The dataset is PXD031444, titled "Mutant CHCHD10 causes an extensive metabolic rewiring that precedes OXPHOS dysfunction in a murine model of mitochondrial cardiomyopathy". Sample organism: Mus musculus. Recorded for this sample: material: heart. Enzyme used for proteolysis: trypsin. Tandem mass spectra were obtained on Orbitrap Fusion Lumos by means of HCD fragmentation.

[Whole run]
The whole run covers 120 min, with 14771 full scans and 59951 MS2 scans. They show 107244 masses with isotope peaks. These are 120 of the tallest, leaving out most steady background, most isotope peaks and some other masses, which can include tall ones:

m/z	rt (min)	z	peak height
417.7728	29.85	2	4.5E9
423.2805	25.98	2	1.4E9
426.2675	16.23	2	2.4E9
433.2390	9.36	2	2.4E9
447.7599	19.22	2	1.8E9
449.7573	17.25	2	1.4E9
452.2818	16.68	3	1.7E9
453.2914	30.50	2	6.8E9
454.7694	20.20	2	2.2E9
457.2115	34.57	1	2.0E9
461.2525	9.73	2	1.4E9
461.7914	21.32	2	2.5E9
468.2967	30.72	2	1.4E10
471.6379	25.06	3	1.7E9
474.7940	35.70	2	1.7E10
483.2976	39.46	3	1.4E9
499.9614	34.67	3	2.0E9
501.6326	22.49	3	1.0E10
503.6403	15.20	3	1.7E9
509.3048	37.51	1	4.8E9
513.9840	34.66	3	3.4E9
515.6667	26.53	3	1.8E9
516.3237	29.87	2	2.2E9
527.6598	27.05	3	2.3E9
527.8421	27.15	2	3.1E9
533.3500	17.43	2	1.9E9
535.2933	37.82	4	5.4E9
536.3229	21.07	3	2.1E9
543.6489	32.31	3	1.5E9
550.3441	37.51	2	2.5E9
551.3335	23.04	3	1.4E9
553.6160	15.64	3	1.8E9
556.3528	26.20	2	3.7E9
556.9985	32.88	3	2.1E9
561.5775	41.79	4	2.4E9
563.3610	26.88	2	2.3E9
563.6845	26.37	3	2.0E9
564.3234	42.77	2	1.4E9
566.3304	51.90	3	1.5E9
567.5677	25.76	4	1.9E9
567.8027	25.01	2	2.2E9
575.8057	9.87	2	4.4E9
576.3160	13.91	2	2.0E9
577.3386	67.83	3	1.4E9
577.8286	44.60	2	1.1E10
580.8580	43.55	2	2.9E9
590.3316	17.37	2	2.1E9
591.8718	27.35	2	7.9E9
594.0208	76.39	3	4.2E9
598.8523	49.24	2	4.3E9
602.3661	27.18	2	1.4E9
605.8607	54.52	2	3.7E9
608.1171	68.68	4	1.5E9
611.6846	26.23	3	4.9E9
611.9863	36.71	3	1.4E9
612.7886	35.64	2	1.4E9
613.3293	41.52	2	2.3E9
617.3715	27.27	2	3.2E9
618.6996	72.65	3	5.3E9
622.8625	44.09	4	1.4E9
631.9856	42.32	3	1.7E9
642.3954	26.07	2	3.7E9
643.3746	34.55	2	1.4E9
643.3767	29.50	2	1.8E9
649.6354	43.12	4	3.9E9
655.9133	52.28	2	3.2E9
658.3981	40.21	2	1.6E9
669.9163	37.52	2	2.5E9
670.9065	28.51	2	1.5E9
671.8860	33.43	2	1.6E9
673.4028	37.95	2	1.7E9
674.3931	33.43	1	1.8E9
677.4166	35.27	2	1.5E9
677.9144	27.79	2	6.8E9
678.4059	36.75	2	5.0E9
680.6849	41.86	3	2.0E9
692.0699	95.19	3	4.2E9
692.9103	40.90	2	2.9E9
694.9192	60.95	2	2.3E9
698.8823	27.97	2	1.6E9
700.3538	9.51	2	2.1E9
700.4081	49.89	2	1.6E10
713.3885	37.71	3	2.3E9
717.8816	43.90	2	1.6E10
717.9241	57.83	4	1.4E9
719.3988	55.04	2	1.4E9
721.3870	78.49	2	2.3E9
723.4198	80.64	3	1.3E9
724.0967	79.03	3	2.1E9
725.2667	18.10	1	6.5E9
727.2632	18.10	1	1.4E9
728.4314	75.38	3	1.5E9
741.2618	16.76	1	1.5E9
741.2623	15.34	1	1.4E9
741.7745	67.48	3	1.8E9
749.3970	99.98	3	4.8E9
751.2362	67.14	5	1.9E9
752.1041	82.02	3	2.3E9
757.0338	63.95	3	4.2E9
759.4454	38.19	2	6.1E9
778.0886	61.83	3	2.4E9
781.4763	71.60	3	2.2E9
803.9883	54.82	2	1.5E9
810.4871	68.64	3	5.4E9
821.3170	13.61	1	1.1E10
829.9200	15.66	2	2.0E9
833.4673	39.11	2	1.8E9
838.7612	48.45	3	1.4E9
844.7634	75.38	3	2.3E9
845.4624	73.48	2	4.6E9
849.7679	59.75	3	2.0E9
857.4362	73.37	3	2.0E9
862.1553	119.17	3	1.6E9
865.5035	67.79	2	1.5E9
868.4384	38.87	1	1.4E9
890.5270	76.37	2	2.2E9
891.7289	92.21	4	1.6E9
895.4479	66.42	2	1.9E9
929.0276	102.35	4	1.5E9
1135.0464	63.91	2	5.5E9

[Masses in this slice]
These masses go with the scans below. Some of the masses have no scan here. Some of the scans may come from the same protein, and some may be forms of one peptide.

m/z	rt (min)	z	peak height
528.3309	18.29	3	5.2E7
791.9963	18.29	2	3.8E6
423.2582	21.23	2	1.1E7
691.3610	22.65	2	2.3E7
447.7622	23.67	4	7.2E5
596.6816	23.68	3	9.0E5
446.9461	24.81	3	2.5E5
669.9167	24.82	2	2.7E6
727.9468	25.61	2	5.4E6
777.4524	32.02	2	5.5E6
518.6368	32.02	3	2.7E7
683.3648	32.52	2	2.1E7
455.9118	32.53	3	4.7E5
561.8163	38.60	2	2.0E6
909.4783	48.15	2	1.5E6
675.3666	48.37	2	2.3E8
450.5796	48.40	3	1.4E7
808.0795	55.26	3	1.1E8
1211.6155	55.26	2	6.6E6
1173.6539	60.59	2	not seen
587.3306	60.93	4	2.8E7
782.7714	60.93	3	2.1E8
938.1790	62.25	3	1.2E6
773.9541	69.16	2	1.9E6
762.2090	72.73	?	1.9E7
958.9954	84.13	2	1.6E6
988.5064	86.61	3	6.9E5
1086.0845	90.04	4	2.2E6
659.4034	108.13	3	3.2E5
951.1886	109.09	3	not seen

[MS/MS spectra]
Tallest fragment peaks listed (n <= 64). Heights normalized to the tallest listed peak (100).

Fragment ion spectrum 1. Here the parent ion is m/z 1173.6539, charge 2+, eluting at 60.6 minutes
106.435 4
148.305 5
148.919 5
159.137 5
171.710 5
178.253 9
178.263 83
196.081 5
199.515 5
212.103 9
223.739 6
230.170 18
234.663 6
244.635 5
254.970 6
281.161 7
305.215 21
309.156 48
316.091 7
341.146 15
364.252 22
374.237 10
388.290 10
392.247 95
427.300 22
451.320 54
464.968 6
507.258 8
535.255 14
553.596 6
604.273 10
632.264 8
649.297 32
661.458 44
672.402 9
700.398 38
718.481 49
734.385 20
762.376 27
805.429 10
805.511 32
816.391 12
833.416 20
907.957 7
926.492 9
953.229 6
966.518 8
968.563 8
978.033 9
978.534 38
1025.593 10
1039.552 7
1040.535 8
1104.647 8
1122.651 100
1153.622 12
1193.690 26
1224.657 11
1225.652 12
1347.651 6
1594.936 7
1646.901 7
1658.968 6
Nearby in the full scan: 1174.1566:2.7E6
What it could be:
1) [TMTpro]-SPPNPENIAPGYSGPLK[TMTpro]: 99%
From: Myozenin-2 (Myoz2, Q9JJW5)
Annotation: {"212.103": "int(PN)", "305.215": "cleaved tag", "309.156": "int(PPN)", "341.146": "int(NPE)", "364.252": "a1", "392.247": "b1", "451.320": "y1", "535.255": "int(PPNPE)", "649.297": "int(PPNPEN)", "661.458": "y3", "672.402": "a4", "700.398": "b4", "718.481": "y4", "805.511": "y5", "926.492": "b6", "978.033": "y16++", "1025.593": "y7", "1040.535": "b7", "1104.647": "y8-H2O", "1122.651": "y8", "1153.622": "b8", "1193.690": "y9", "1224.657": "b9", "1225.652": "b9 13C", "1646.901": "y13"}

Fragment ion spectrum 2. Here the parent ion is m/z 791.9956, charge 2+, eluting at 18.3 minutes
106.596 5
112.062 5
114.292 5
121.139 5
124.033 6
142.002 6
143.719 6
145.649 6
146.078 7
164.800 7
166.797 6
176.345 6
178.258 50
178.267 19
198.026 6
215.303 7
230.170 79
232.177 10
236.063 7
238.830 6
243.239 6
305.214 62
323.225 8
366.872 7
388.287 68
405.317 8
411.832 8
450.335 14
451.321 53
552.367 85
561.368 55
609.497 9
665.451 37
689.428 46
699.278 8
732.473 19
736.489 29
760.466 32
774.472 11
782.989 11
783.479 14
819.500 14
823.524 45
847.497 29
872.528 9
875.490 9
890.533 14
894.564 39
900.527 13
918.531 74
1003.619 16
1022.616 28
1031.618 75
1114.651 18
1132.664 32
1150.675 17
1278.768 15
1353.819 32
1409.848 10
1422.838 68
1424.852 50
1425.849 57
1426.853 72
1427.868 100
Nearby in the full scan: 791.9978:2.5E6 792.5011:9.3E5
What it could be:
1) K[TMTpro]QQASAITK[TMTpro]: 95%
From: Myozenin-2 (Myoz2, Q9JJW5)
Annotation: {"305.214": "cleaved tag", "405.317": "a1", "451.321": "y1", "552.367": "y2", "561.368": "b2", "665.451": "y3", "689.428": "b3", "732.473": "a4", "736.489": "y4", "760.466": "b4", "782.989": "precursor-H2O++", "783.479": "precursor-NH3++", "819.500": "a5", "823.524": "y5", "847.497": "b5", "890.533": "a6", "894.564": "y6", "900.527": "b6-H2O", "918.531": "b6", "1003.619": "a7", "1022.616": "y7", "1031.618": "b7", "1114.651": "b8-H2O", "1132.664": "b8", "1150.675": "y8"}

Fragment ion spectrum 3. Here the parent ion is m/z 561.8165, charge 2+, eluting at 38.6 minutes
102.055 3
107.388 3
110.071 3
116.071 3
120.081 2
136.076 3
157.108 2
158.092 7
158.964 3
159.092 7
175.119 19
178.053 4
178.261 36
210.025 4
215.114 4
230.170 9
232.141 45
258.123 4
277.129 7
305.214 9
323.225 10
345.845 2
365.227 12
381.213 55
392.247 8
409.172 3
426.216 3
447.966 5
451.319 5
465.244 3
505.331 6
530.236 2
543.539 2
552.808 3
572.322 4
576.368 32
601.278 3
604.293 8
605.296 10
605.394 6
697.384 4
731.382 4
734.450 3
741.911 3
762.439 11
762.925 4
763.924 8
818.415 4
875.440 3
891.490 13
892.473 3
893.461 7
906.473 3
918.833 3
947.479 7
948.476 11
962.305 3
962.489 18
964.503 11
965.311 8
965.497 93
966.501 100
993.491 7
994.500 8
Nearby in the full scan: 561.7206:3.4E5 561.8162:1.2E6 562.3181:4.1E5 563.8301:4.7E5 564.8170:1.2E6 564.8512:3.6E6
What it could be:
1) [TMTpro]-SLAWEGR: 98%
From: Quinone oxidoreductase-like protein 2 (Cryzl2, Q3UNZ8)
Annotation: {"102.055": "E immonium", "157.108": "y1-H2O", "158.092": "y1-NH3", "159.092": "W immonium", "175.119": "y1", "215.114": "y2-NH3", "232.141": "y2", "305.214": "cleaved tag", "392.247": "b1", "505.331": "b2", "530.236": "y4-NH3", "552.808": "precursor-H2O++", "576.368": "b3", "601.278": "y5-NH3", "731.382": "y6", "891.490": "b5"}

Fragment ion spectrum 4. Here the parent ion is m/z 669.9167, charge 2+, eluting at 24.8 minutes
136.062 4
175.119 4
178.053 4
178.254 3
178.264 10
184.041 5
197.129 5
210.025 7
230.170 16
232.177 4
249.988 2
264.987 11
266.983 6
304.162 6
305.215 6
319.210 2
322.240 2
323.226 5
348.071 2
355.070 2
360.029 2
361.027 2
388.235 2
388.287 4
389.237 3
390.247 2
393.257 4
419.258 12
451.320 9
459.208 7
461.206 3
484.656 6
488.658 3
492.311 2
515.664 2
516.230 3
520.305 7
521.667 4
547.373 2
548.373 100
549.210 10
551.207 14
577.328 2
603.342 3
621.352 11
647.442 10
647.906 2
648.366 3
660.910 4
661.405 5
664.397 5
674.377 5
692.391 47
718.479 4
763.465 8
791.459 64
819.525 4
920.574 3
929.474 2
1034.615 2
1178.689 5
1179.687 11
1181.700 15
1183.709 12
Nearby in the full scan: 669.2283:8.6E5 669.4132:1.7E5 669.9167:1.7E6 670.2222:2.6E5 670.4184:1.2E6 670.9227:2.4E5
What it could be:
1) [TMTpro]-NTTAVPK[TMTpro]: 99%
From: Myozenin-2 (Myoz2, Q9JJW5)
Annotation: {"197.129": "int(VP)", "305.215": "cleaved tag", "419.258": "b1", "451.320": "y1", "492.311": "a2", "520.305": "b2", "548.373": "y2", "603.342": "b3-H2O", "621.352": "b3", "647.442": "y3", "660.910": "precursor-H2O++", "661.405": "precursor-NH3++", "664.397": "a4", "674.377": "b4-H2O", "692.391": "b4", "718.479": "y4", "763.465": "a5", "791.459": "b5", "819.525": "y5", "920.574": "y6"}

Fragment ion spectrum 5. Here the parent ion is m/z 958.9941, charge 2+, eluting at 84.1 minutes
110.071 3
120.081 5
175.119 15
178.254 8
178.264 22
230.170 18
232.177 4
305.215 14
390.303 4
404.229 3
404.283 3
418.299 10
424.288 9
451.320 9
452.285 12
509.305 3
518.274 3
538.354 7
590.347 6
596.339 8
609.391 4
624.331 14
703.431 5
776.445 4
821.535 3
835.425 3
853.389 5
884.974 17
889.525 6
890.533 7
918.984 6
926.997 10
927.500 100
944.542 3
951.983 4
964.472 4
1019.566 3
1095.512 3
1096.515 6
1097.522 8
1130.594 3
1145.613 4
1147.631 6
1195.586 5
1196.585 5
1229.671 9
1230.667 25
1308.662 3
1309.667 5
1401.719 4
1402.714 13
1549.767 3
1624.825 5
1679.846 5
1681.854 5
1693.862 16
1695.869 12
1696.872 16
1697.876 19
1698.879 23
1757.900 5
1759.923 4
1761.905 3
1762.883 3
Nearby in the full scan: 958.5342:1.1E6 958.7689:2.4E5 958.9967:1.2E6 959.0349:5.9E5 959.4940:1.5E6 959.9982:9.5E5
What it could be:
1) [TMTpro]-FGDM[Oxidation]QEIIQNFVR: 90%
From: Protein NDRG2 (Ndrg2, Q9QYG0)
Annotation: {"120.081": "F immonium", "175.119": "y1", "305.215": "cleaved tag", "404.229": "y3-NH3", "424.288": "a1", "452.285": "b1", "509.305": "b2", "518.274": "y4-NH3", "596.339": "a3", "624.331": "b3", "776.445": "y6", "835.425": "b5-CH4SO", "889.525": "y7", "926.997": "precursor-CH4SO++", "964.472": "b6-CH4SO", "1229.671": "y10-CH4SO", "1401.719": "y12-CH4SO"}

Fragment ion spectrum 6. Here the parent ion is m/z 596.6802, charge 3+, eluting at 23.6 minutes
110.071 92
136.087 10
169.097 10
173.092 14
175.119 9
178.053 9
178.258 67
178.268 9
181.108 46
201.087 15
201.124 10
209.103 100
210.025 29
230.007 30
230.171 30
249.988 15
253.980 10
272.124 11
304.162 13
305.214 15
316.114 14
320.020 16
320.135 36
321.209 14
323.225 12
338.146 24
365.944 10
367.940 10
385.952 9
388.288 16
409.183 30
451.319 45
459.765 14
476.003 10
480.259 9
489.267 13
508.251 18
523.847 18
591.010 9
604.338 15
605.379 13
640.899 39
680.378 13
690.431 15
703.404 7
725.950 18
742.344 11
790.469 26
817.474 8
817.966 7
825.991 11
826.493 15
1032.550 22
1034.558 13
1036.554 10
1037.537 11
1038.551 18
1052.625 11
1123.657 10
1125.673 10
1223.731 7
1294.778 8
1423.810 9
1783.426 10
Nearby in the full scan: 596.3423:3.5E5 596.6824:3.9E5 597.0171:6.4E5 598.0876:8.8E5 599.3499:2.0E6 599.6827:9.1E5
What it could be:
1) HAEAVAYYK[TMTpro]K[TMTpro]: 99%
From: Small glutamine-rich tetratricopeptide repeat-containing protein alpha (Sgta, Q8BJU0)
Annotation: {"110.071": "H immonium", "173.092": "int(AE-CO)", "181.108": "a2", "201.087": "int(AE)", "209.103": "b2", "272.124": "int(AEA)", "305.214": "cleaved tag", "320.135": "b3-H2O", "338.146": "b3", "409.183": "b4", "451.319": "y1", "480.259": "a5", "508.251": "b5", "523.847": "y3++", "591.010": "precursor-NH3+++", "605.379": "y4++", "640.899": "y5++", "690.431": "y6++", "725.950": "y7++", "790.469": "y8++", "817.474": "y9-NH3++", "825.991": "y9++", "826.493": "y9++ 13C"}

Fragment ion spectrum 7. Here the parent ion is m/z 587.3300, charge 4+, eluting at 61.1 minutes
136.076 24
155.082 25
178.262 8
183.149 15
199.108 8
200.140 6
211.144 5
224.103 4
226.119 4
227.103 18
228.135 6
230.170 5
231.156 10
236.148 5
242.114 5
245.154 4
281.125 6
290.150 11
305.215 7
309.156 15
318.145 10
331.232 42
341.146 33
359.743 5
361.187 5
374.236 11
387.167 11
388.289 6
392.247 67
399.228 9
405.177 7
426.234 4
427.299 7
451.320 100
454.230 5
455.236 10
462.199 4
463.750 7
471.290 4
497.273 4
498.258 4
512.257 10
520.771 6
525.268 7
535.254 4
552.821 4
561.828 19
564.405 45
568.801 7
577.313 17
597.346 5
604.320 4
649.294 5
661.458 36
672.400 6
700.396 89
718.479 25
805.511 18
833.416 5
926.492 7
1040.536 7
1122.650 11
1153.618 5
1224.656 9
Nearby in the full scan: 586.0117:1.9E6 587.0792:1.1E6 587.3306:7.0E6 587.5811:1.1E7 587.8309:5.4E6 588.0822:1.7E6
Same neutral mass as scan 1, in a different charge state and at about the same time. Recurring here: that scan's b7, b8, b9, y1, y3, y4, y5 and y8.
What it could be:
1) [TMTpro]-SPPNPENIAPGYSGPLK[TMTpro]: 99%
From: Myozenin-2 (Myoz2, Q9JJW5)
Annotation: {"136.076": "Y immonium", "155.082": "int(PG)", "183.149": "int(PL-CO)", "199.108": "int(PE-CO)", "200.140": "int(NI-CO)", "211.144": "int(PL)", "224.103": "int(SGP-H2O)", "226.119": "int(APG)", "227.103": "int(PE)", "228.135": "int(NI)", "242.114": "int(SGP)", "305.215": "cleaved tag", "309.156": "int(PPN)", "318.145": "int(PGY)", "331.232": "y3++", "341.146": "int(NPE)", "359.743": "y4++", "392.247": "b1", "405.177": "int(PGYS)", "451.320": "y1", "454.230": "int(PENI)", "462.199": "int(PGYSG)", "471.290": "b2-H2O", "525.268": "int(PENIA)", "535.254": "int(PPNPE)", "552.821": "y8-H2O++", "561.828": "y8++", "564.405": "y2", "597.346": "y9++", "649.294": "int(PPNPEN)", "661.458": "y3", "672.400": "a4", "700.396": "b4", "718.479": "y4", "805.511": "y5", "926.492": "b6", "1040.536": "b7", "1122.650": "y8", "1153.618": "b8", "1224.656": "b9"}

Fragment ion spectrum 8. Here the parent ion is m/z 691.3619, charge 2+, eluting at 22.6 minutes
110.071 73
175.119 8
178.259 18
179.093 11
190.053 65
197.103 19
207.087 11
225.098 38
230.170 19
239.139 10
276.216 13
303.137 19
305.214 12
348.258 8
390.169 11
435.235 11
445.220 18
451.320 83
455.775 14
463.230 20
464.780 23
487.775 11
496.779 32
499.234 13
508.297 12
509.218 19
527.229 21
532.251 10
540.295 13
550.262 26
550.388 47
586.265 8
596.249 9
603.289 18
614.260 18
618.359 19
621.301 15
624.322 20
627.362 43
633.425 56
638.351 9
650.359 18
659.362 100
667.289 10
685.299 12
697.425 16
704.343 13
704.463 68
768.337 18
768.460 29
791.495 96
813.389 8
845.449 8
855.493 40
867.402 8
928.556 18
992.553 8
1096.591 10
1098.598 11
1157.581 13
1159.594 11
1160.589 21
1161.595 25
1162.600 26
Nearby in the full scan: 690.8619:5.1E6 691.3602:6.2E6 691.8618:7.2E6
What it could be:
1) [Acetyl]-M[Oxidation]LSHSAM[Oxidation]VK[TMTpro]: 99%
From: Myozenin-2 (Myoz2, Q9JJW5)
Annotation: {"110.071": "H immonium", "190.053": "b1", "239.139": "b2-CH4SO", "303.137": "b2", "305.214": "cleaved tag", "390.169": "b3", "451.320": "y1", "463.230": "b4-CH4SO", "464.780": "y6-CH4SO++", "487.775": "y6-H2O++", "496.779": "y6++", "499.234": "a4", "508.297": "y7-CH4SO++", "509.218": "b4-H2O", "527.229": "b4", "540.295": "y7++", "550.262": "b5-CH4SO", "550.388": "y2", "586.265": "a5", "596.249": "b5-H2O", "614.260": "b5", "621.301": "b6-CH4SO", "633.425": "y3-CH4SO", "659.362": "precursor-CH4SO++", "667.289": "b6-H2O", "685.299": "b6", "697.425": "y3", "704.463": "y4-CH4SO", "768.337": "b7-CH4SO", "768.460": "y4", "791.495": "y5-CH4SO", "855.493": "y5", "867.402": "b8-CH4SO", "928.556": "y6-CH4SO", "992.553": "y6"}

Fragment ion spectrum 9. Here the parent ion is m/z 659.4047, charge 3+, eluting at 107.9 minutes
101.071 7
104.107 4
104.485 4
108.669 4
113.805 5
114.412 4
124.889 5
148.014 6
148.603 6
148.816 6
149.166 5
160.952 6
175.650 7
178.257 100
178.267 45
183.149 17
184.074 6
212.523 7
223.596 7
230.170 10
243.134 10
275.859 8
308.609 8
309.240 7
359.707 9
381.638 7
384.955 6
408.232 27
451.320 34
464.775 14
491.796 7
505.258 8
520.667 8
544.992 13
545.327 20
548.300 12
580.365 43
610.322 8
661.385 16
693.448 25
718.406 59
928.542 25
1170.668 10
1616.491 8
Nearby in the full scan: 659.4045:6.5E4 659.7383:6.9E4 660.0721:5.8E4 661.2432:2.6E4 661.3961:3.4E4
What it could be:
1) [TMTpro]-ENIGPILELIEK[TMTpro]: 99%
From: Guanylate-binding protein 9 (Gbp9, Q8BTS3)
Annotation: {"451.320": "y1", "548.300": "b2", "580.365": "y2", "661.385": "b3", "693.448": "y3", "718.406": "b4", "928.542": "b6", "1170.668": "b8"}

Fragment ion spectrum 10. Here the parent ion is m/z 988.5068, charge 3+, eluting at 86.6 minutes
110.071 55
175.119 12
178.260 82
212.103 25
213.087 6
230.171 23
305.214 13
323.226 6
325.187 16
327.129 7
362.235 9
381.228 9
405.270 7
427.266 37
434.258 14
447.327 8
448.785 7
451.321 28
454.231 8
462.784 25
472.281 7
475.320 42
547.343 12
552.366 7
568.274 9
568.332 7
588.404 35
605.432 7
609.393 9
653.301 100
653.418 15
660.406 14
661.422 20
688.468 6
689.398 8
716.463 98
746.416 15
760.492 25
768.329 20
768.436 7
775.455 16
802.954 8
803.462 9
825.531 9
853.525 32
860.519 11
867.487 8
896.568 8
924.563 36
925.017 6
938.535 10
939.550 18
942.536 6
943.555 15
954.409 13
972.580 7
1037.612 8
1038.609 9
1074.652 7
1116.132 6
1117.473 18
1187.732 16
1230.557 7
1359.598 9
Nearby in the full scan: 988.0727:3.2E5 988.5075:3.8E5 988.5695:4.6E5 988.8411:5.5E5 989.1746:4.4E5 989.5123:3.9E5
What it could be:
1) [TMTpro]-GIIQHAPNLENIELYWN[Deamidated]SYNNR: 98%
From: Protein NDRG2 (Ndrg2, Q9QYG0)
Annotation: {"110.071": "H immonium", "175.119": "y1", "212.103": "int(PN)", "305.214": "cleaved tag", "325.187": "int(PNL)", "362.235": "b1", "427.266": "b5++", "447.327": "a2", "454.231": "int(PNLE)", "462.784": "b6++", "475.320": "b2", "568.274": "int(PNLEN)", "568.332": "b8++", "588.404": "b3", "653.301": "y5", "688.468": "a4", "689.398": "b10++", "716.463": "b4", "746.416": "b11++", "768.329": "y6", "802.954": "b12++", "803.462": "b12++ 13C", "825.531": "a5", "853.525": "b5", "867.487": "b13++", "896.568": "a6", "924.563": "b6", "954.409": "y7", "1117.473": "y8", "1230.557": "y9", "1359.598": "y10"}

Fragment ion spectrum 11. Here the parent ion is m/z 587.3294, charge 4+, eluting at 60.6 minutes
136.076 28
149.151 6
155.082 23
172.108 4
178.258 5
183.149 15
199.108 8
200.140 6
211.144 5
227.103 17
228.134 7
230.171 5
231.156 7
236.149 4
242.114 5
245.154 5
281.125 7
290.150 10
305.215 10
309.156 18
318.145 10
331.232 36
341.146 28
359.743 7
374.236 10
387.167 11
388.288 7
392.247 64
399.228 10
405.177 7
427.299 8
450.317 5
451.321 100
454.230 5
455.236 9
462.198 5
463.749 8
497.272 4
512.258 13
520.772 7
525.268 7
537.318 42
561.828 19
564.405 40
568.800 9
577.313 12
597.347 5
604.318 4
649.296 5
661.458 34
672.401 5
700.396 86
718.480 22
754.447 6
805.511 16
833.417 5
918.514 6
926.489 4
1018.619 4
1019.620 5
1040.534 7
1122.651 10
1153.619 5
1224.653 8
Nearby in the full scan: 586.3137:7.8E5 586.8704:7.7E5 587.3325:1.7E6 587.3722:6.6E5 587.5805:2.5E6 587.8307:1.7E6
Same precursor as scan 7. Shared peaks include scan 7's y3, y3++, y4, y4++, y5, y8, y8++ and y9++.
What it could be:
1) [TMTpro]-SPPNPENIAPGYSGPLK[TMTpro]: 99%
From: Myozenin-2 (Myoz2, Q9JJW5)
Annotation: {"136.076": "Y immonium", "155.082": "int(PG)", "183.149": "int(PL-CO)", "199.108": "int(PE-CO)", "200.140": "int(NI-CO)", "211.144": "int(PL)", "227.103": "int(PE)", "228.134": "int(NI)", "242.114": "int(SGP)", "305.215": "cleaved tag", "309.156": "int(PPN)", "318.145": "int(PGY)", "331.232": "y3++", "341.146": "int(NPE)", "359.743": "y4++", "392.247": "b1", "405.177": "int(PGYS)", "451.321": "y1", "454.230": "int(PENI)", "462.198": "int(PGYSG)", "525.268": "int(PENIA)", "561.828": "y8++", "564.405": "y2", "597.347": "y9++", "649.296": "int(PPNPEN)", "661.458": "y3", "672.401": "a4", "700.396": "b4", "718.480": "y4", "805.511": "y5", "926.489": "b6", "1040.534": "b7", "1122.651": "y8", "1153.619": "b8", "1224.653": "b9"}

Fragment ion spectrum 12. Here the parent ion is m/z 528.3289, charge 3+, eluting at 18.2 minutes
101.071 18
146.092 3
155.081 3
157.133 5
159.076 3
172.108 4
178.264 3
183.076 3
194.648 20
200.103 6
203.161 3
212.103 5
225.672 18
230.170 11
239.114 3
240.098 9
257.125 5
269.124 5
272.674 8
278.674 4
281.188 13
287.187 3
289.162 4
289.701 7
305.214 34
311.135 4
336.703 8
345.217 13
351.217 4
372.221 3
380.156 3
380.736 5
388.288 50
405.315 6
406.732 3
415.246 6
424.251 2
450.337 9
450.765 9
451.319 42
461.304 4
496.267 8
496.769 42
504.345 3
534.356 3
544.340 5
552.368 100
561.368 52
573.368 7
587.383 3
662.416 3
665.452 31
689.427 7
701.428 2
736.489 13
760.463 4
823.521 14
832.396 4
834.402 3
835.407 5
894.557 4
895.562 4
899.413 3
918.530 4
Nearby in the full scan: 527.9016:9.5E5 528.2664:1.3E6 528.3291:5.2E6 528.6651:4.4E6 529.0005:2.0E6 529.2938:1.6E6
Same neutral mass as scan 2, at another charge and at about the same time. The peaks in common include scan 2's b4, b6, y1, y2, y3, y4, y5 and y6.
What it could be:
1) K[TMTpro]QQASAITK[TMTpro]: 80%
2) [TMTpro]-KQQASAITK[TMTpro]: 10%
The fragments leave the site open.
From: Myozenin-2 (Myoz2, Q9JJW5)
Annotation (first sequence): {"101.071": "Q immonium", "159.076": "int(AS)", "172.108": "int(QA-CO)", "200.103": "int(QA)", "257.125": "int(QQ)", "272.674": "b2-NH3++", "281.188": "b2++", "305.214": "cleaved tag", "336.703": "b3-NH3++", "345.217": "b3++", "372.221": "b4-NH3++", "380.736": "b4++", "405.315": "a1", "415.246": "b5-H2O++", "424.251": "b5++", "450.765": "b6-H2O++", "451.319": "y1", "534.356": "y2-H2O", "544.340": "b2-NH3", "552.368": "y2", "561.368": "b2", "665.452": "y3", "689.427": "b3", "736.489": "y4", "760.463": "b4", "823.521": "y5", "894.557": "y6", "895.562": "y6 13C", "918.530": "b6"}

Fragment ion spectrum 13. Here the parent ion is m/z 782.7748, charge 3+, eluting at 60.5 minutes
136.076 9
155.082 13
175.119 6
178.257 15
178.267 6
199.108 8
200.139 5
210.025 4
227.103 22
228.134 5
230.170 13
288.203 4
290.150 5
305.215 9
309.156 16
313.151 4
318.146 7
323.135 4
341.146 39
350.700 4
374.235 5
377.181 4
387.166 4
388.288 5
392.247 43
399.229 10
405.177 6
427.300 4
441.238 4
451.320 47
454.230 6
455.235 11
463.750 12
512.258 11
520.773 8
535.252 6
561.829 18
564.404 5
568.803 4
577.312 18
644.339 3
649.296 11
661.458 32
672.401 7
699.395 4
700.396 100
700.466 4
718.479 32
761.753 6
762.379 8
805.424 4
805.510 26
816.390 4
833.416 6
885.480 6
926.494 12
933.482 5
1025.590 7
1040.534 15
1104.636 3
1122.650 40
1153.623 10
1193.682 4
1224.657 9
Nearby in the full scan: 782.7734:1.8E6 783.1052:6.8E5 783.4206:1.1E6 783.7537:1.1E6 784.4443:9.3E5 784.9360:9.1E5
The same neutral mass as scan 1, at another charge and at about the same time. Shared peaks include that scan's b9, y1, y3, y4, y5, y7, y8 and y9.
What it could be:
1) [TMTpro]-SPPNPENIAPGYSGPLK[TMTpro]: 99%
From: Myozenin-2 (Myoz2, Q9JJW5)
Annotation: {"136.076": "Y immonium", "155.082": "int(PG)", "199.108": "int(PE-CO)", "200.139": "int(NI-CO)", "227.103": "int(PE)", "228.134": "int(NI)", "305.215": "cleaved tag", "309.156": "int(PPN)", "318.146": "int(PGY)", "323.135": "int(NPE-H2O)", "341.146": "int(NPE)", "392.247": "b1", "405.177": "int(PGYS)", "451.320": "y1", "454.230": "int(PENI)", "535.252": "int(PPNPE)", "561.829": "y8++", "564.404": "y2", "649.296": "int(PPNPEN)", "661.458": "y3", "672.401": "a4", "700.396": "b4", "700.466": "y4-H2O", "718.479": "y4", "805.510": "y5", "926.494": "b6", "1025.590": "y7", "1040.534": "b7", "1104.636": "y8-H2O", "1122.650": "y8", "1153.623": "b8", "1193.682": "y9", "1224.657": "b9"}

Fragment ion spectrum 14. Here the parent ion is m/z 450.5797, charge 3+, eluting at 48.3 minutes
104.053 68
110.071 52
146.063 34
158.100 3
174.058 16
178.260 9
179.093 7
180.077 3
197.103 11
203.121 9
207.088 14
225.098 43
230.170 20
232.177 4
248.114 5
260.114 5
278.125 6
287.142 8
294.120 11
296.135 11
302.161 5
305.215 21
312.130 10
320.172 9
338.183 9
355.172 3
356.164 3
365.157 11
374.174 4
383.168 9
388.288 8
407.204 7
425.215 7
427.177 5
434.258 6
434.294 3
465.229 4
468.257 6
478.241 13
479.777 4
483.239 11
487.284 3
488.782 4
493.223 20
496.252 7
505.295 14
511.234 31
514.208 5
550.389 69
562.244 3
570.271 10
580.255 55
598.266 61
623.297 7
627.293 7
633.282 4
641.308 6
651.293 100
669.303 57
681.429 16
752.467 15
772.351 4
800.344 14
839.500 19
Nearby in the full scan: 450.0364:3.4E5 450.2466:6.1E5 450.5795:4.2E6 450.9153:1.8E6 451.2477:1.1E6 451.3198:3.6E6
What it could be:
1) [Acetyl]-MLSHSAMVK[TMTpro]: 99%
From: Myozenin-2 (Myoz2, Q9JJW5)
Annotation: {"104.053": "M immonium", "110.071": "H immonium", "146.063": "a1", "174.058": "b1", "197.103": "int(SH-CO)", "207.088": "int(SH-H2O)", "225.098": "int(SH)", "278.125": "int(HSA-H2O)", "287.142": "b2", "294.120": "int(SHS-H2O)", "296.135": "int(HSA)", "305.215": "cleaved tag", "312.130": "int(SHS)", "320.172": "int(LSH-H2O)", "338.183": "int(LSH)", "356.164": "b3-H2O", "374.174": "b3", "383.168": "int(SHSA)", "425.215": "int(LSHS)", "427.177": "int(HSAM)", "434.294": "y1-NH3", "479.777": "y6-H2O++", "483.239": "a4", "488.782": "y6++", "493.223": "b4-H2O", "511.234": "b4", "550.389": "y2", "570.271": "a5", "580.255": "b5-H2O", "598.266": "b5", "641.308": "a6", "651.293": "b6-H2O", "669.303": "b6", "681.429": "y3", "752.467": "y4", "772.351": "a7", "800.344": "b7", "839.500": "y5"}

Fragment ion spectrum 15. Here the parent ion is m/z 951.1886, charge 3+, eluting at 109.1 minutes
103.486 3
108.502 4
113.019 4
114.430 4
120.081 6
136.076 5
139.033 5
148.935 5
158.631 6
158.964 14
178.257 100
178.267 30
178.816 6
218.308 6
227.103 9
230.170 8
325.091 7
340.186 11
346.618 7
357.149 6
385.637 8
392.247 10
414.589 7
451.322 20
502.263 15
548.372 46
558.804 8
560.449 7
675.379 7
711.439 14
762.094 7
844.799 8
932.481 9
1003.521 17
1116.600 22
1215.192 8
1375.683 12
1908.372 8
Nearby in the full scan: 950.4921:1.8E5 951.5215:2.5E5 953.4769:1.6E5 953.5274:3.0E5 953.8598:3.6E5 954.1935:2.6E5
What it could be:
1) [TMTpro]-SPWEQAIGSDPELLEALYPK[TMTpro]: 90%
From: Myozenin-2 (Myoz2, Q9JJW5)
Annotation: {"136.076": "Y immonium", "340.186": "int(PEL)", "392.247": "b1", "451.322": "y1", "548.372": "y2", "675.379": "b3", "711.439": "y3", "932.481": "b5", "1003.521": "b6", "1116.600": "b7", "1375.683": "b10"}

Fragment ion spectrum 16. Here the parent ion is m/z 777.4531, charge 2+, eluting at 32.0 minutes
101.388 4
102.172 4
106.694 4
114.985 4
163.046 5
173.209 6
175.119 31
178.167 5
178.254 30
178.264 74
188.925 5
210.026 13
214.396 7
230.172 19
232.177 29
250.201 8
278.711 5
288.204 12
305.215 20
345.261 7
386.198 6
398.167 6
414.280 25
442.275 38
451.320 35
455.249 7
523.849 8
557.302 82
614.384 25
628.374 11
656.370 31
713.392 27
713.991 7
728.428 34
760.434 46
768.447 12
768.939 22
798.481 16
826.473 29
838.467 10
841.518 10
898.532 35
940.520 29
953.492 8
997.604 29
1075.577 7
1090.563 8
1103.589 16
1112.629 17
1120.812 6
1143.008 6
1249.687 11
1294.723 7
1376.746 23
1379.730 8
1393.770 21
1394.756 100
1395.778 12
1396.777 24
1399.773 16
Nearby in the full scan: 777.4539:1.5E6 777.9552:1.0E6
What it could be:
1) [TMTpro]-HDVGLNYK[TMTpro]: 99%
From: Protein NDRG2 (Ndrg2, Q9QYG0)
Annotation: {"305.215": "cleaved tag", "414.280": "a1", "442.275": "b1", "451.320": "y1", "557.302": "b2", "614.384": "y2", "628.374": "a3", "656.370": "b3", "713.392": "b4", "728.428": "y3", "768.447": "precursor-H2O++", "768.939": "precursor-NH3++", "798.481": "a5", "826.473": "b5", "841.518": "y4", "898.532": "y5", "940.520": "b6", "997.604": "y6", "1103.589": "b7", "1112.629": "y7"}

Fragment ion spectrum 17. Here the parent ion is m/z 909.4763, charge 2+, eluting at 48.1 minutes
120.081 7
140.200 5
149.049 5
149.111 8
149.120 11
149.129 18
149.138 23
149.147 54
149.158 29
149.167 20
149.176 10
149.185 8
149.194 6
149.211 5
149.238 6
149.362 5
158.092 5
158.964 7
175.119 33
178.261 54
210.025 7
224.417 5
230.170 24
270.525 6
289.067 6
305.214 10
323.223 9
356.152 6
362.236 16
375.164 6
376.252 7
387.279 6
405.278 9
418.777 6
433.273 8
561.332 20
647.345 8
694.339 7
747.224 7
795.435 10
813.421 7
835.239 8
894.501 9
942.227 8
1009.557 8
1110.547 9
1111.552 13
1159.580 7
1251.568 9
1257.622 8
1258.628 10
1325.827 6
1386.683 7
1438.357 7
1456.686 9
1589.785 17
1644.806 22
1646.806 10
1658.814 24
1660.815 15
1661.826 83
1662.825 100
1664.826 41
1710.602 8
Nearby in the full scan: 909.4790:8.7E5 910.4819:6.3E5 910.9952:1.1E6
What it could be:
1) [TMTpro]-GAQFSVNYSQGSLR: 99%
From: Quinone oxidoreductase-like protein 2 (Cryzl2, Q3UNZ8)
Annotation: {"120.081": "F immonium", "158.092": "y1-NH3", "175.119": "y1", "305.214": "cleaved tag", "362.236": "b1", "405.278": "a2", "433.273": "b2", "561.332": "b3", "647.345": "y6", "795.435": "b5", "894.501": "b6", "1110.547": "y10", "1257.622": "y11", "1258.628": "b9"}

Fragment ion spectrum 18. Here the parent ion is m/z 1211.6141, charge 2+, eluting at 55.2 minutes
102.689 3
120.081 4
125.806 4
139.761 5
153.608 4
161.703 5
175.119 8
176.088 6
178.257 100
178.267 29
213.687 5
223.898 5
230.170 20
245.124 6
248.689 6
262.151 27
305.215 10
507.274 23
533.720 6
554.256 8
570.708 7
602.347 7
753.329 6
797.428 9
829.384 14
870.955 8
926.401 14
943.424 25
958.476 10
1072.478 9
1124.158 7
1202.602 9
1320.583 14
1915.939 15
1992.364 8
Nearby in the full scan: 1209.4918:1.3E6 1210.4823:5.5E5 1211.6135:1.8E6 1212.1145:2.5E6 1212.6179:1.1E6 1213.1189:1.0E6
What it could be:
1) [TMTpro]-SDK[TMTpro]YTFENFQYESR: 99%
From: Myozenin-2 (Myoz2, Q9JJW5)
Annotation: {"120.081": "F immonium", "175.119": "y1", "245.124": "y2-NH3", "262.151": "y2", "305.215": "cleaved tag", "507.274": "b2", "554.256": "y4", "797.428": "b8++", "829.384": "y6", "870.955": "b9++", "926.401": "y7-NH3", "943.424": "y7", "958.476": "y12++", "1072.478": "y8", "1202.602": "precursor-H2O++", "1320.583": "y10", "1915.939": "y12"}

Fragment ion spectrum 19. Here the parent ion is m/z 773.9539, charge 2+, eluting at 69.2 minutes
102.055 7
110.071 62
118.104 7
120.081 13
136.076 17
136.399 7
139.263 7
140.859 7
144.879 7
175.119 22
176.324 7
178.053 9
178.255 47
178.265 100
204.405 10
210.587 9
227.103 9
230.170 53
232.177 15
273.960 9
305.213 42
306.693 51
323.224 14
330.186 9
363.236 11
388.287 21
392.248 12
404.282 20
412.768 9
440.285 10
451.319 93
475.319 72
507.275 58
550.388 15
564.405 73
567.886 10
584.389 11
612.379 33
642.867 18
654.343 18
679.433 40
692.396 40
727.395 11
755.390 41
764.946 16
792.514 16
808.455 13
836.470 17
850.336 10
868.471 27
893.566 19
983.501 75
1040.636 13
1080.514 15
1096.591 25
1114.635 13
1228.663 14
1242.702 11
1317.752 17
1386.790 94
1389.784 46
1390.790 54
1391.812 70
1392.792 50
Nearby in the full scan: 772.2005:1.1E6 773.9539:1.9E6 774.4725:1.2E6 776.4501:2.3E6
What it could be:
1) [TMTpro]-SDFTIDLK[TMTpro]: 99%
From: Beta-1,3-glucosyltransferase (B3glct, Q8BHT6)
Annotation: {"120.081": "F immonium", "305.213": "cleaved tag", "392.248": "b1", "451.319": "y1", "507.275": "b2", "564.405": "y2", "654.343": "b3", "679.433": "y3", "727.395": "a4", "755.390": "b4", "764.946": "precursor-H2O++", "792.514": "y4", "868.471": "b5", "893.566": "y5", "983.501": "b6", "1040.636": "y6", "1096.591": "b7"}

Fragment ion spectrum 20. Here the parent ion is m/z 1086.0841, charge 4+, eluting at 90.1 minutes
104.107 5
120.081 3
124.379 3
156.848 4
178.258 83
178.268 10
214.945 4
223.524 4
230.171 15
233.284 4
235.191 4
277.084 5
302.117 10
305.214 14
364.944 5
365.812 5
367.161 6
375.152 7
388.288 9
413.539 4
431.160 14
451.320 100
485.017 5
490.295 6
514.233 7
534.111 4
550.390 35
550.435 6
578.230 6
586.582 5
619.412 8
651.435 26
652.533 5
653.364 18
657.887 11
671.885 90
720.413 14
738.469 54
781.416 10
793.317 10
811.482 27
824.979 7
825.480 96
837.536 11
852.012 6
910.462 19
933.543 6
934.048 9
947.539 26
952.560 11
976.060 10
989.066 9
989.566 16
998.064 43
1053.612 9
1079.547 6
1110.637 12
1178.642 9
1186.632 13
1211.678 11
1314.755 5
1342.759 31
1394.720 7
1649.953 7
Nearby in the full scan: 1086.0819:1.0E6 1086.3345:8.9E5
What it could be:
1) [TMTpro]-GQYQEK[TMTpro]PPLPFTP[Oxidation]GMEFSGAVLETGTDVSTVK[TMTpro] at M+2: 65%
2) [TMTpro]-GQYQEK[TMTpro]PPLPFTPGM[Oxidation]EFSGAVLETGTDVSTVK[TMTpro] at M+2: 35%
The fragments leave the site open.
From: Quinone oxidoreductase-like protein 2 (Cryzl2, Q3UNZ8)
Annotation (first sequence): {"120.081": "F immonium", "302.117": "int(P[Oxidation]GM)", "305.214": "cleaved tag", "375.152": "int(TGTD)", "431.160": "int(P[Oxidation]GME)", "451.320": "y1", "490.295": "b2", "550.390": "y2", "578.230": "int(P[Oxidation]GMEF)", "651.435": "y3", "653.364": "b3", "671.885": "b6++", "720.413": "b7++", "738.469": "y4", "781.416": "b4", "825.480": "b9++", "837.536": "y5", "910.462": "b5", "947.539": "b11++", "952.560": "y6", "989.066": "b12-H2O++", "989.566": "b12-H2O++ 13C", "998.064": "b12++", "1053.612": "y7", "1079.547": "y18-NH3++", "1110.637": "y8", "1211.678": "y9", "1342.759": "b6", "1649.953": "b9"}

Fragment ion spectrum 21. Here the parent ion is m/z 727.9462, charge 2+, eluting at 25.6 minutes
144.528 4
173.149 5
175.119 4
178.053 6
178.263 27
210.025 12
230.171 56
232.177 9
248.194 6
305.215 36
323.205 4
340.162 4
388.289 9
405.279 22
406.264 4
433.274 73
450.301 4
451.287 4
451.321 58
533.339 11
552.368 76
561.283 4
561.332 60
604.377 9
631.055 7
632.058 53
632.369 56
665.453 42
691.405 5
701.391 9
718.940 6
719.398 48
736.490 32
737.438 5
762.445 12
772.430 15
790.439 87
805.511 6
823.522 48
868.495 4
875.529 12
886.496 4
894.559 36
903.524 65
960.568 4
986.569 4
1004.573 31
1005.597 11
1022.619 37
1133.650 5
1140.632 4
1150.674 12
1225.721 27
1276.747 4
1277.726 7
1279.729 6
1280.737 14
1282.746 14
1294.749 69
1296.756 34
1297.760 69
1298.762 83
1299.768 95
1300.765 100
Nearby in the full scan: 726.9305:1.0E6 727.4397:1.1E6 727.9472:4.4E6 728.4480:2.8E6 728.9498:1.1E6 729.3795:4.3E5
Against scan 2, this peptide measures about 128.10 Da lighter. Recurring here: scan 2's y1, y2, y3, y4, y5, y6 and y7. Moved by the same mass: scan 2's b2 to 433.274 (b1 here), b3 to 561.332 (b2 here), b4 to 632.369 (b3 here), b5 to 719.398 (b4 here), b6 to 790.439 (b5 here).
What it could be:
1) [TMTpro]-QQASAITK[TMTpro]: 99%
From: Myozenin-2 (Myoz2, Q9JJW5)
Annotation: {"305.215": "cleaved tag", "405.279": "a1", "433.274": "b1", "451.321": "y1", "533.339": "a2", "552.368": "y2", "561.332": "b2", "604.377": "a3", "632.369": "b3", "665.453": "y3", "691.405": "a4", "701.391": "b4-H2O", "718.940": "precursor-H2O++", "719.398": "b4", "736.490": "y4", "762.445": "a5", "772.430": "b5-H2O", "790.439": "b5", "805.511": "y5-H2O", "823.522": "y5", "875.529": "a6", "886.496": "b6-NH3", "894.559": "y6", "903.524": "b6", "986.569": "b7-H2O", "1004.573": "b7", "1005.597": "y7-NH3", "1022.619": "y7"}

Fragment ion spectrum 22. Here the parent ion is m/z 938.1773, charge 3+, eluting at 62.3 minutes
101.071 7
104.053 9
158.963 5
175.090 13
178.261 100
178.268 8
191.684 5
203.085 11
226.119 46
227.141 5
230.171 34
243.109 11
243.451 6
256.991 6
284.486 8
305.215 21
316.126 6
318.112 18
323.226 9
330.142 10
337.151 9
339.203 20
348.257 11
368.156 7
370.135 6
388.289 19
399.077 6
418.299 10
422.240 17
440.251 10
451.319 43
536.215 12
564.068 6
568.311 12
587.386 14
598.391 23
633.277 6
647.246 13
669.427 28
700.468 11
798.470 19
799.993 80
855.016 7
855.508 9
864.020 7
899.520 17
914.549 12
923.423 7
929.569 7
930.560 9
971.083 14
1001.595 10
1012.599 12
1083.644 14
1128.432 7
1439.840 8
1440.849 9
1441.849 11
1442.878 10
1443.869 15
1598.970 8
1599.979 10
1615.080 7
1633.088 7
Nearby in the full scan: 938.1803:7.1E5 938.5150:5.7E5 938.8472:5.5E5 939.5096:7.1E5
What it could be:
1) MADSGGQPQLTQPGK[TMTpro]LTEAFK[TMTpro]: 99%
From: Protein NDRG2 (Ndrg2, Q9QYG0)
Annotation: {"101.071": "Q immonium", "104.053": "M immonium", "175.090": "a2", "203.085": "b2", "243.109": "int(GGQ)", "305.215": "cleaved tag", "318.112": "b3", "330.142": "int(SGGQ)", "339.203": "int(PQL)", "440.251": "int(PQLT)", "451.319": "y1", "568.311": "int(PQLTQ)", "587.386": "int(PGK[TMTpro])", "598.391": "y2", "647.246": "b7", "669.427": "y3", "700.468": "int(PGK[TMTpro]L)", "798.470": "y4", "799.993": "y9++", "855.016": "y10-H2O++", "855.508": "y10-NH3++", "864.020": "y10++", "899.520": "y5", "914.549": "y11++", "930.560": "int(PGK[TMTpro]LTE)", "971.083": "y12++", "1012.599": "y6", "1083.644": "y14++", "1598.970": "y9", "1599.979": "y9 13C"}

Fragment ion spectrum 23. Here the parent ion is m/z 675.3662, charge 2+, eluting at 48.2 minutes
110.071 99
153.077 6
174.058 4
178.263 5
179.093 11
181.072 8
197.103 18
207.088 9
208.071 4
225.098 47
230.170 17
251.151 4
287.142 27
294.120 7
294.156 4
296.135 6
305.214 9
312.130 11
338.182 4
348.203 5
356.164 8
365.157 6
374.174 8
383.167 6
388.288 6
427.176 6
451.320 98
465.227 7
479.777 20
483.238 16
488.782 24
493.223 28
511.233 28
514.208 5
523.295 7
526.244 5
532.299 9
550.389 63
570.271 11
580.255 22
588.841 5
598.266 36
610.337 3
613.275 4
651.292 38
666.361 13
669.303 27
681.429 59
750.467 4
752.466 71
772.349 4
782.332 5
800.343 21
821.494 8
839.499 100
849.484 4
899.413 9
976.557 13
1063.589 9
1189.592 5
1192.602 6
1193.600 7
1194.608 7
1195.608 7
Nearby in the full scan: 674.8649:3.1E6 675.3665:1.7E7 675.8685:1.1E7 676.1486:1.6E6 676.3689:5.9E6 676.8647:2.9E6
Same neutral mass as scan 14, at another charge and at about the same time. Shared peaks include scan 14's b5, b6, b7, y2, y3, y4, y5 and y6++.
What it could be:
1) [Acetyl]-MLSHSAMVK[TMTpro]: 99%
From: Myozenin-2 (Myoz2, Q9JJW5)
Annotation: {"110.071": "H immonium", "174.058": "b1", "197.103": "int(SH-CO)", "207.088": "int(SH-H2O)", "225.098": "int(SH)", "287.142": "b2", "294.120": "int(SHS-H2O)", "296.135": "int(HSA)", "305.214": "cleaved tag", "312.130": "int(SHS)", "338.182": "int(LSH)", "356.164": "b3-H2O", "374.174": "b3", "383.167": "int(SHSA)", "427.176": "int(HSAM)", "451.320": "y1", "479.777": "y6-H2O++", "483.238": "a4", "488.782": "y6++", "493.223": "b4-H2O", "511.233": "b4", "523.295": "y7-H2O++", "532.299": "y7++", "550.389": "y2", "570.271": "a5", "580.255": "b5-H2O", "588.841": "y8++", "598.266": "b5", "651.292": "b6-H2O", "666.361": "precursor-H2O++", "669.303": "b6", "681.429": "y3", "752.466": "y4", "772.349": "a7", "782.332": "b7-H2O", "800.343": "b7", "821.494": "y5-H2O", "839.499": "y5", "899.413": "b8", "976.557": "y6", "1063.589": "y7"}

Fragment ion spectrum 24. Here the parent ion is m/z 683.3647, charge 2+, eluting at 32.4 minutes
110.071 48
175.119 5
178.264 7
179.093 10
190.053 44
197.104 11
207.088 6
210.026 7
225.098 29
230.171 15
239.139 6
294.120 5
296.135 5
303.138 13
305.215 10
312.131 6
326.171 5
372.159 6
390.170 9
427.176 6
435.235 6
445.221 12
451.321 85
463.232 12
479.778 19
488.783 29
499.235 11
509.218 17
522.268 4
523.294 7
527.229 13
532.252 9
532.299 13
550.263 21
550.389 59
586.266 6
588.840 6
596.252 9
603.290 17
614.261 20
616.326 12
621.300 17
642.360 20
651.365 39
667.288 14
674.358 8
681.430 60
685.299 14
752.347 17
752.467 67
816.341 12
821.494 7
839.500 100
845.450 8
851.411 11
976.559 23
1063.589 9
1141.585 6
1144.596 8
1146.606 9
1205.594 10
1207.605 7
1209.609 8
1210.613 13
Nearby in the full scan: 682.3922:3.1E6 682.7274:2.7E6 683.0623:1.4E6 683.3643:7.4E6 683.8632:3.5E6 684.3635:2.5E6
Against scan 8, this peptide measures about 15.99 Da lighter. Shared peaks include scan 8's b1, b2, b3, b4, b5, b6, y1 and y2. Moved by the same mass, divided by the ion's charge: scan 8's y3 to 681.430, y4 to 752.467, y5 to 839.500, y6 to 976.559, y6++ to 488.783.
What it could be:
1) [Acetyl]-M[Oxidation]LSHSAMVK[TMTpro]: 99%
From: Myozenin-2 (Myoz2, Q9JJW5)
Annotation: {"110.071": "H immonium", "190.053": "b1", "197.104": "int(SH-CO)", "207.088": "int(SH-H2O)", "225.098": "int(SH)", "239.139": "b2-CH4SO", "294.120": "int(SHS-H2O)", "296.135": "int(HSA)", "303.138": "b2", "305.215": "cleaved tag", "312.131": "int(SHS)", "326.171": "b3-CH4SO", "372.159": "b3-H2O", "390.170": "b3", "427.176": "int(HSAM)", "451.321": "y1", "463.232": "b4-CH4SO", "479.778": "y6-H2O++", "488.783": "y6++", "499.235": "a4", "509.218": "b4-H2O", "523.294": "y7-H2O++", "527.229": "b4", "532.299": "y7++", "550.263": "b5-CH4SO", "550.389": "y2", "586.266": "a5", "588.840": "y8++", "596.252": "b5-H2O", "614.261": "b5", "621.300": "b6-CH4SO", "651.365": "precursor-CH4SO++", "667.288": "b6-H2O", "674.358": "precursor-H2O++", "681.430": "y3", "685.299": "b6", "752.467": "y4", "816.341": "b7", "821.494": "y5-H2O", "839.500": "y5", "851.411": "b8-CH4SO", "976.559": "y6", "1063.589": "y7"}

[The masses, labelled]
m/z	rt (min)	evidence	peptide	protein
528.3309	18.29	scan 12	K[TMTpro]QQASAITK[TMTpro] (site uncertain)	Myoz2
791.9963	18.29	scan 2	K[TMTpro]QQASAITK[TMTpro]	Myoz2
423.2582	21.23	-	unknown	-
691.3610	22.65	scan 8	[Acetyl]-M[Oxidation]LSHSAM[Oxidation]VK[TMTpro]	Myoz2
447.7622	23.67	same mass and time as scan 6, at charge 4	HAEAVAYYK[TMTpro]K[TMTpro]	Sgta
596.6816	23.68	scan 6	HAEAVAYYK[TMTpro]K[TMTpro]	Sgta
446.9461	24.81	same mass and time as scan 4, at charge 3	[TMTpro]-NTTAVPK[TMTpro]	Myoz2
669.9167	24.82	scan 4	[TMTpro]-NTTAVPK[TMTpro]	Myoz2
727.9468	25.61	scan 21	[TMTpro]-QQASAITK[TMTpro]	Myoz2
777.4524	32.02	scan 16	[TMTpro]-HDVGLNYK[TMTpro]	Ndrg2
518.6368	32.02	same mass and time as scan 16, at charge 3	[TMTpro]-HDVGLNYK[TMTpro]	Ndrg2
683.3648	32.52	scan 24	[Acetyl]-M[Oxidation]LSHSAMVK[TMTpro]	Myoz2
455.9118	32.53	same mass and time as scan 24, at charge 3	[Acetyl]-M[Oxidation]LSHSAMVK[TMTpro]	Myoz2
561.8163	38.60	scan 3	[TMTpro]-SLAWEGR	Cryzl2
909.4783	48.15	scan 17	[TMTpro]-GAQFSVNYSQGSLR	Cryzl2
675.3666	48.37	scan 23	[Acetyl]-MLSHSAMVK[TMTpro]	Myoz2
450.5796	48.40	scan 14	[Acetyl]-MLSHSAMVK[TMTpro]	Myoz2
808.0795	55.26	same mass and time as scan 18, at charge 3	[TMTpro]-SDK[TMTpro]YTFENFQYESR	Myoz2
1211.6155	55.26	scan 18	[TMTpro]-SDK[TMTpro]YTFENFQYESR	Myoz2
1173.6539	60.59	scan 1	[TMTpro]-SPPNPENIAPGYSGPLK[TMTpro]	Myoz2
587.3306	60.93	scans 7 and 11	[TMTpro]-SPPNPENIAPGYSGPLK[TMTpro]	Myoz2
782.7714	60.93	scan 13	[TMTpro]-SPPNPENIAPGYSGPLK[TMTpro]	Myoz2
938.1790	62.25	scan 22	MADSGGQPQLTQPGK[TMTpro]LTEAFK[TMTpro]	Ndrg2
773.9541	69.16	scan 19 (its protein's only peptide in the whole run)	[TMTpro]-SDFTIDLK[TMTpro]	B3glct (rests on one peptide)
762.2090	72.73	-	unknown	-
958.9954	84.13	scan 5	[TMTpro]-FGDM[Oxidation]QEIIQNFVR	Ndrg2
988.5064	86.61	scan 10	[TMTpro]-GIIQHAPNLENIELYWN[Deamidated]SYNNR	Ndrg2
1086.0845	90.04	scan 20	[TMTpro]-GQYQEK[TMTpro]PPLPFTP[Oxidation]GMEFSGAVLETGTDVSTVK[TMTpro] at M+2 (site uncertain)	Cryzl2
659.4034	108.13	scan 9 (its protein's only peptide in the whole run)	[TMTpro]-ENIGPILELIEK[TMTpro]	Gbp9 (rests on one peptide)
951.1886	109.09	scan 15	[TMTpro]-SPWEQAIGSDPELLEALYPK[TMTpro]	Myoz2

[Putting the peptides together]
- Scans 1, 2, 4, 7, 8, 11, 12, 13, 14, 15, 18, 21, 23 and 24: 7 peptides of Myozenin-2 (Myoz2, Q9JJW5). These scans cover residues 1-9, 12-20, 65-78, 116-132, 140-146 and 150-169 of its 264 residues.
- Scans 3, 17 and 20: 3 peptides of Quinone oxidoreductase-like protein 2 (Cryzl2, Q3UNZ8). These scans cover residues 73-104, 209-222 and 252-258 of its 350 residues.
- Scans 5, 10, 16 and 22: 4 peptides of Protein NDRG2 (Ndrg2, Q9QYG0). These scans cover residues 69-76, 85-97, 219-240 and 288-308 of its 371 residues.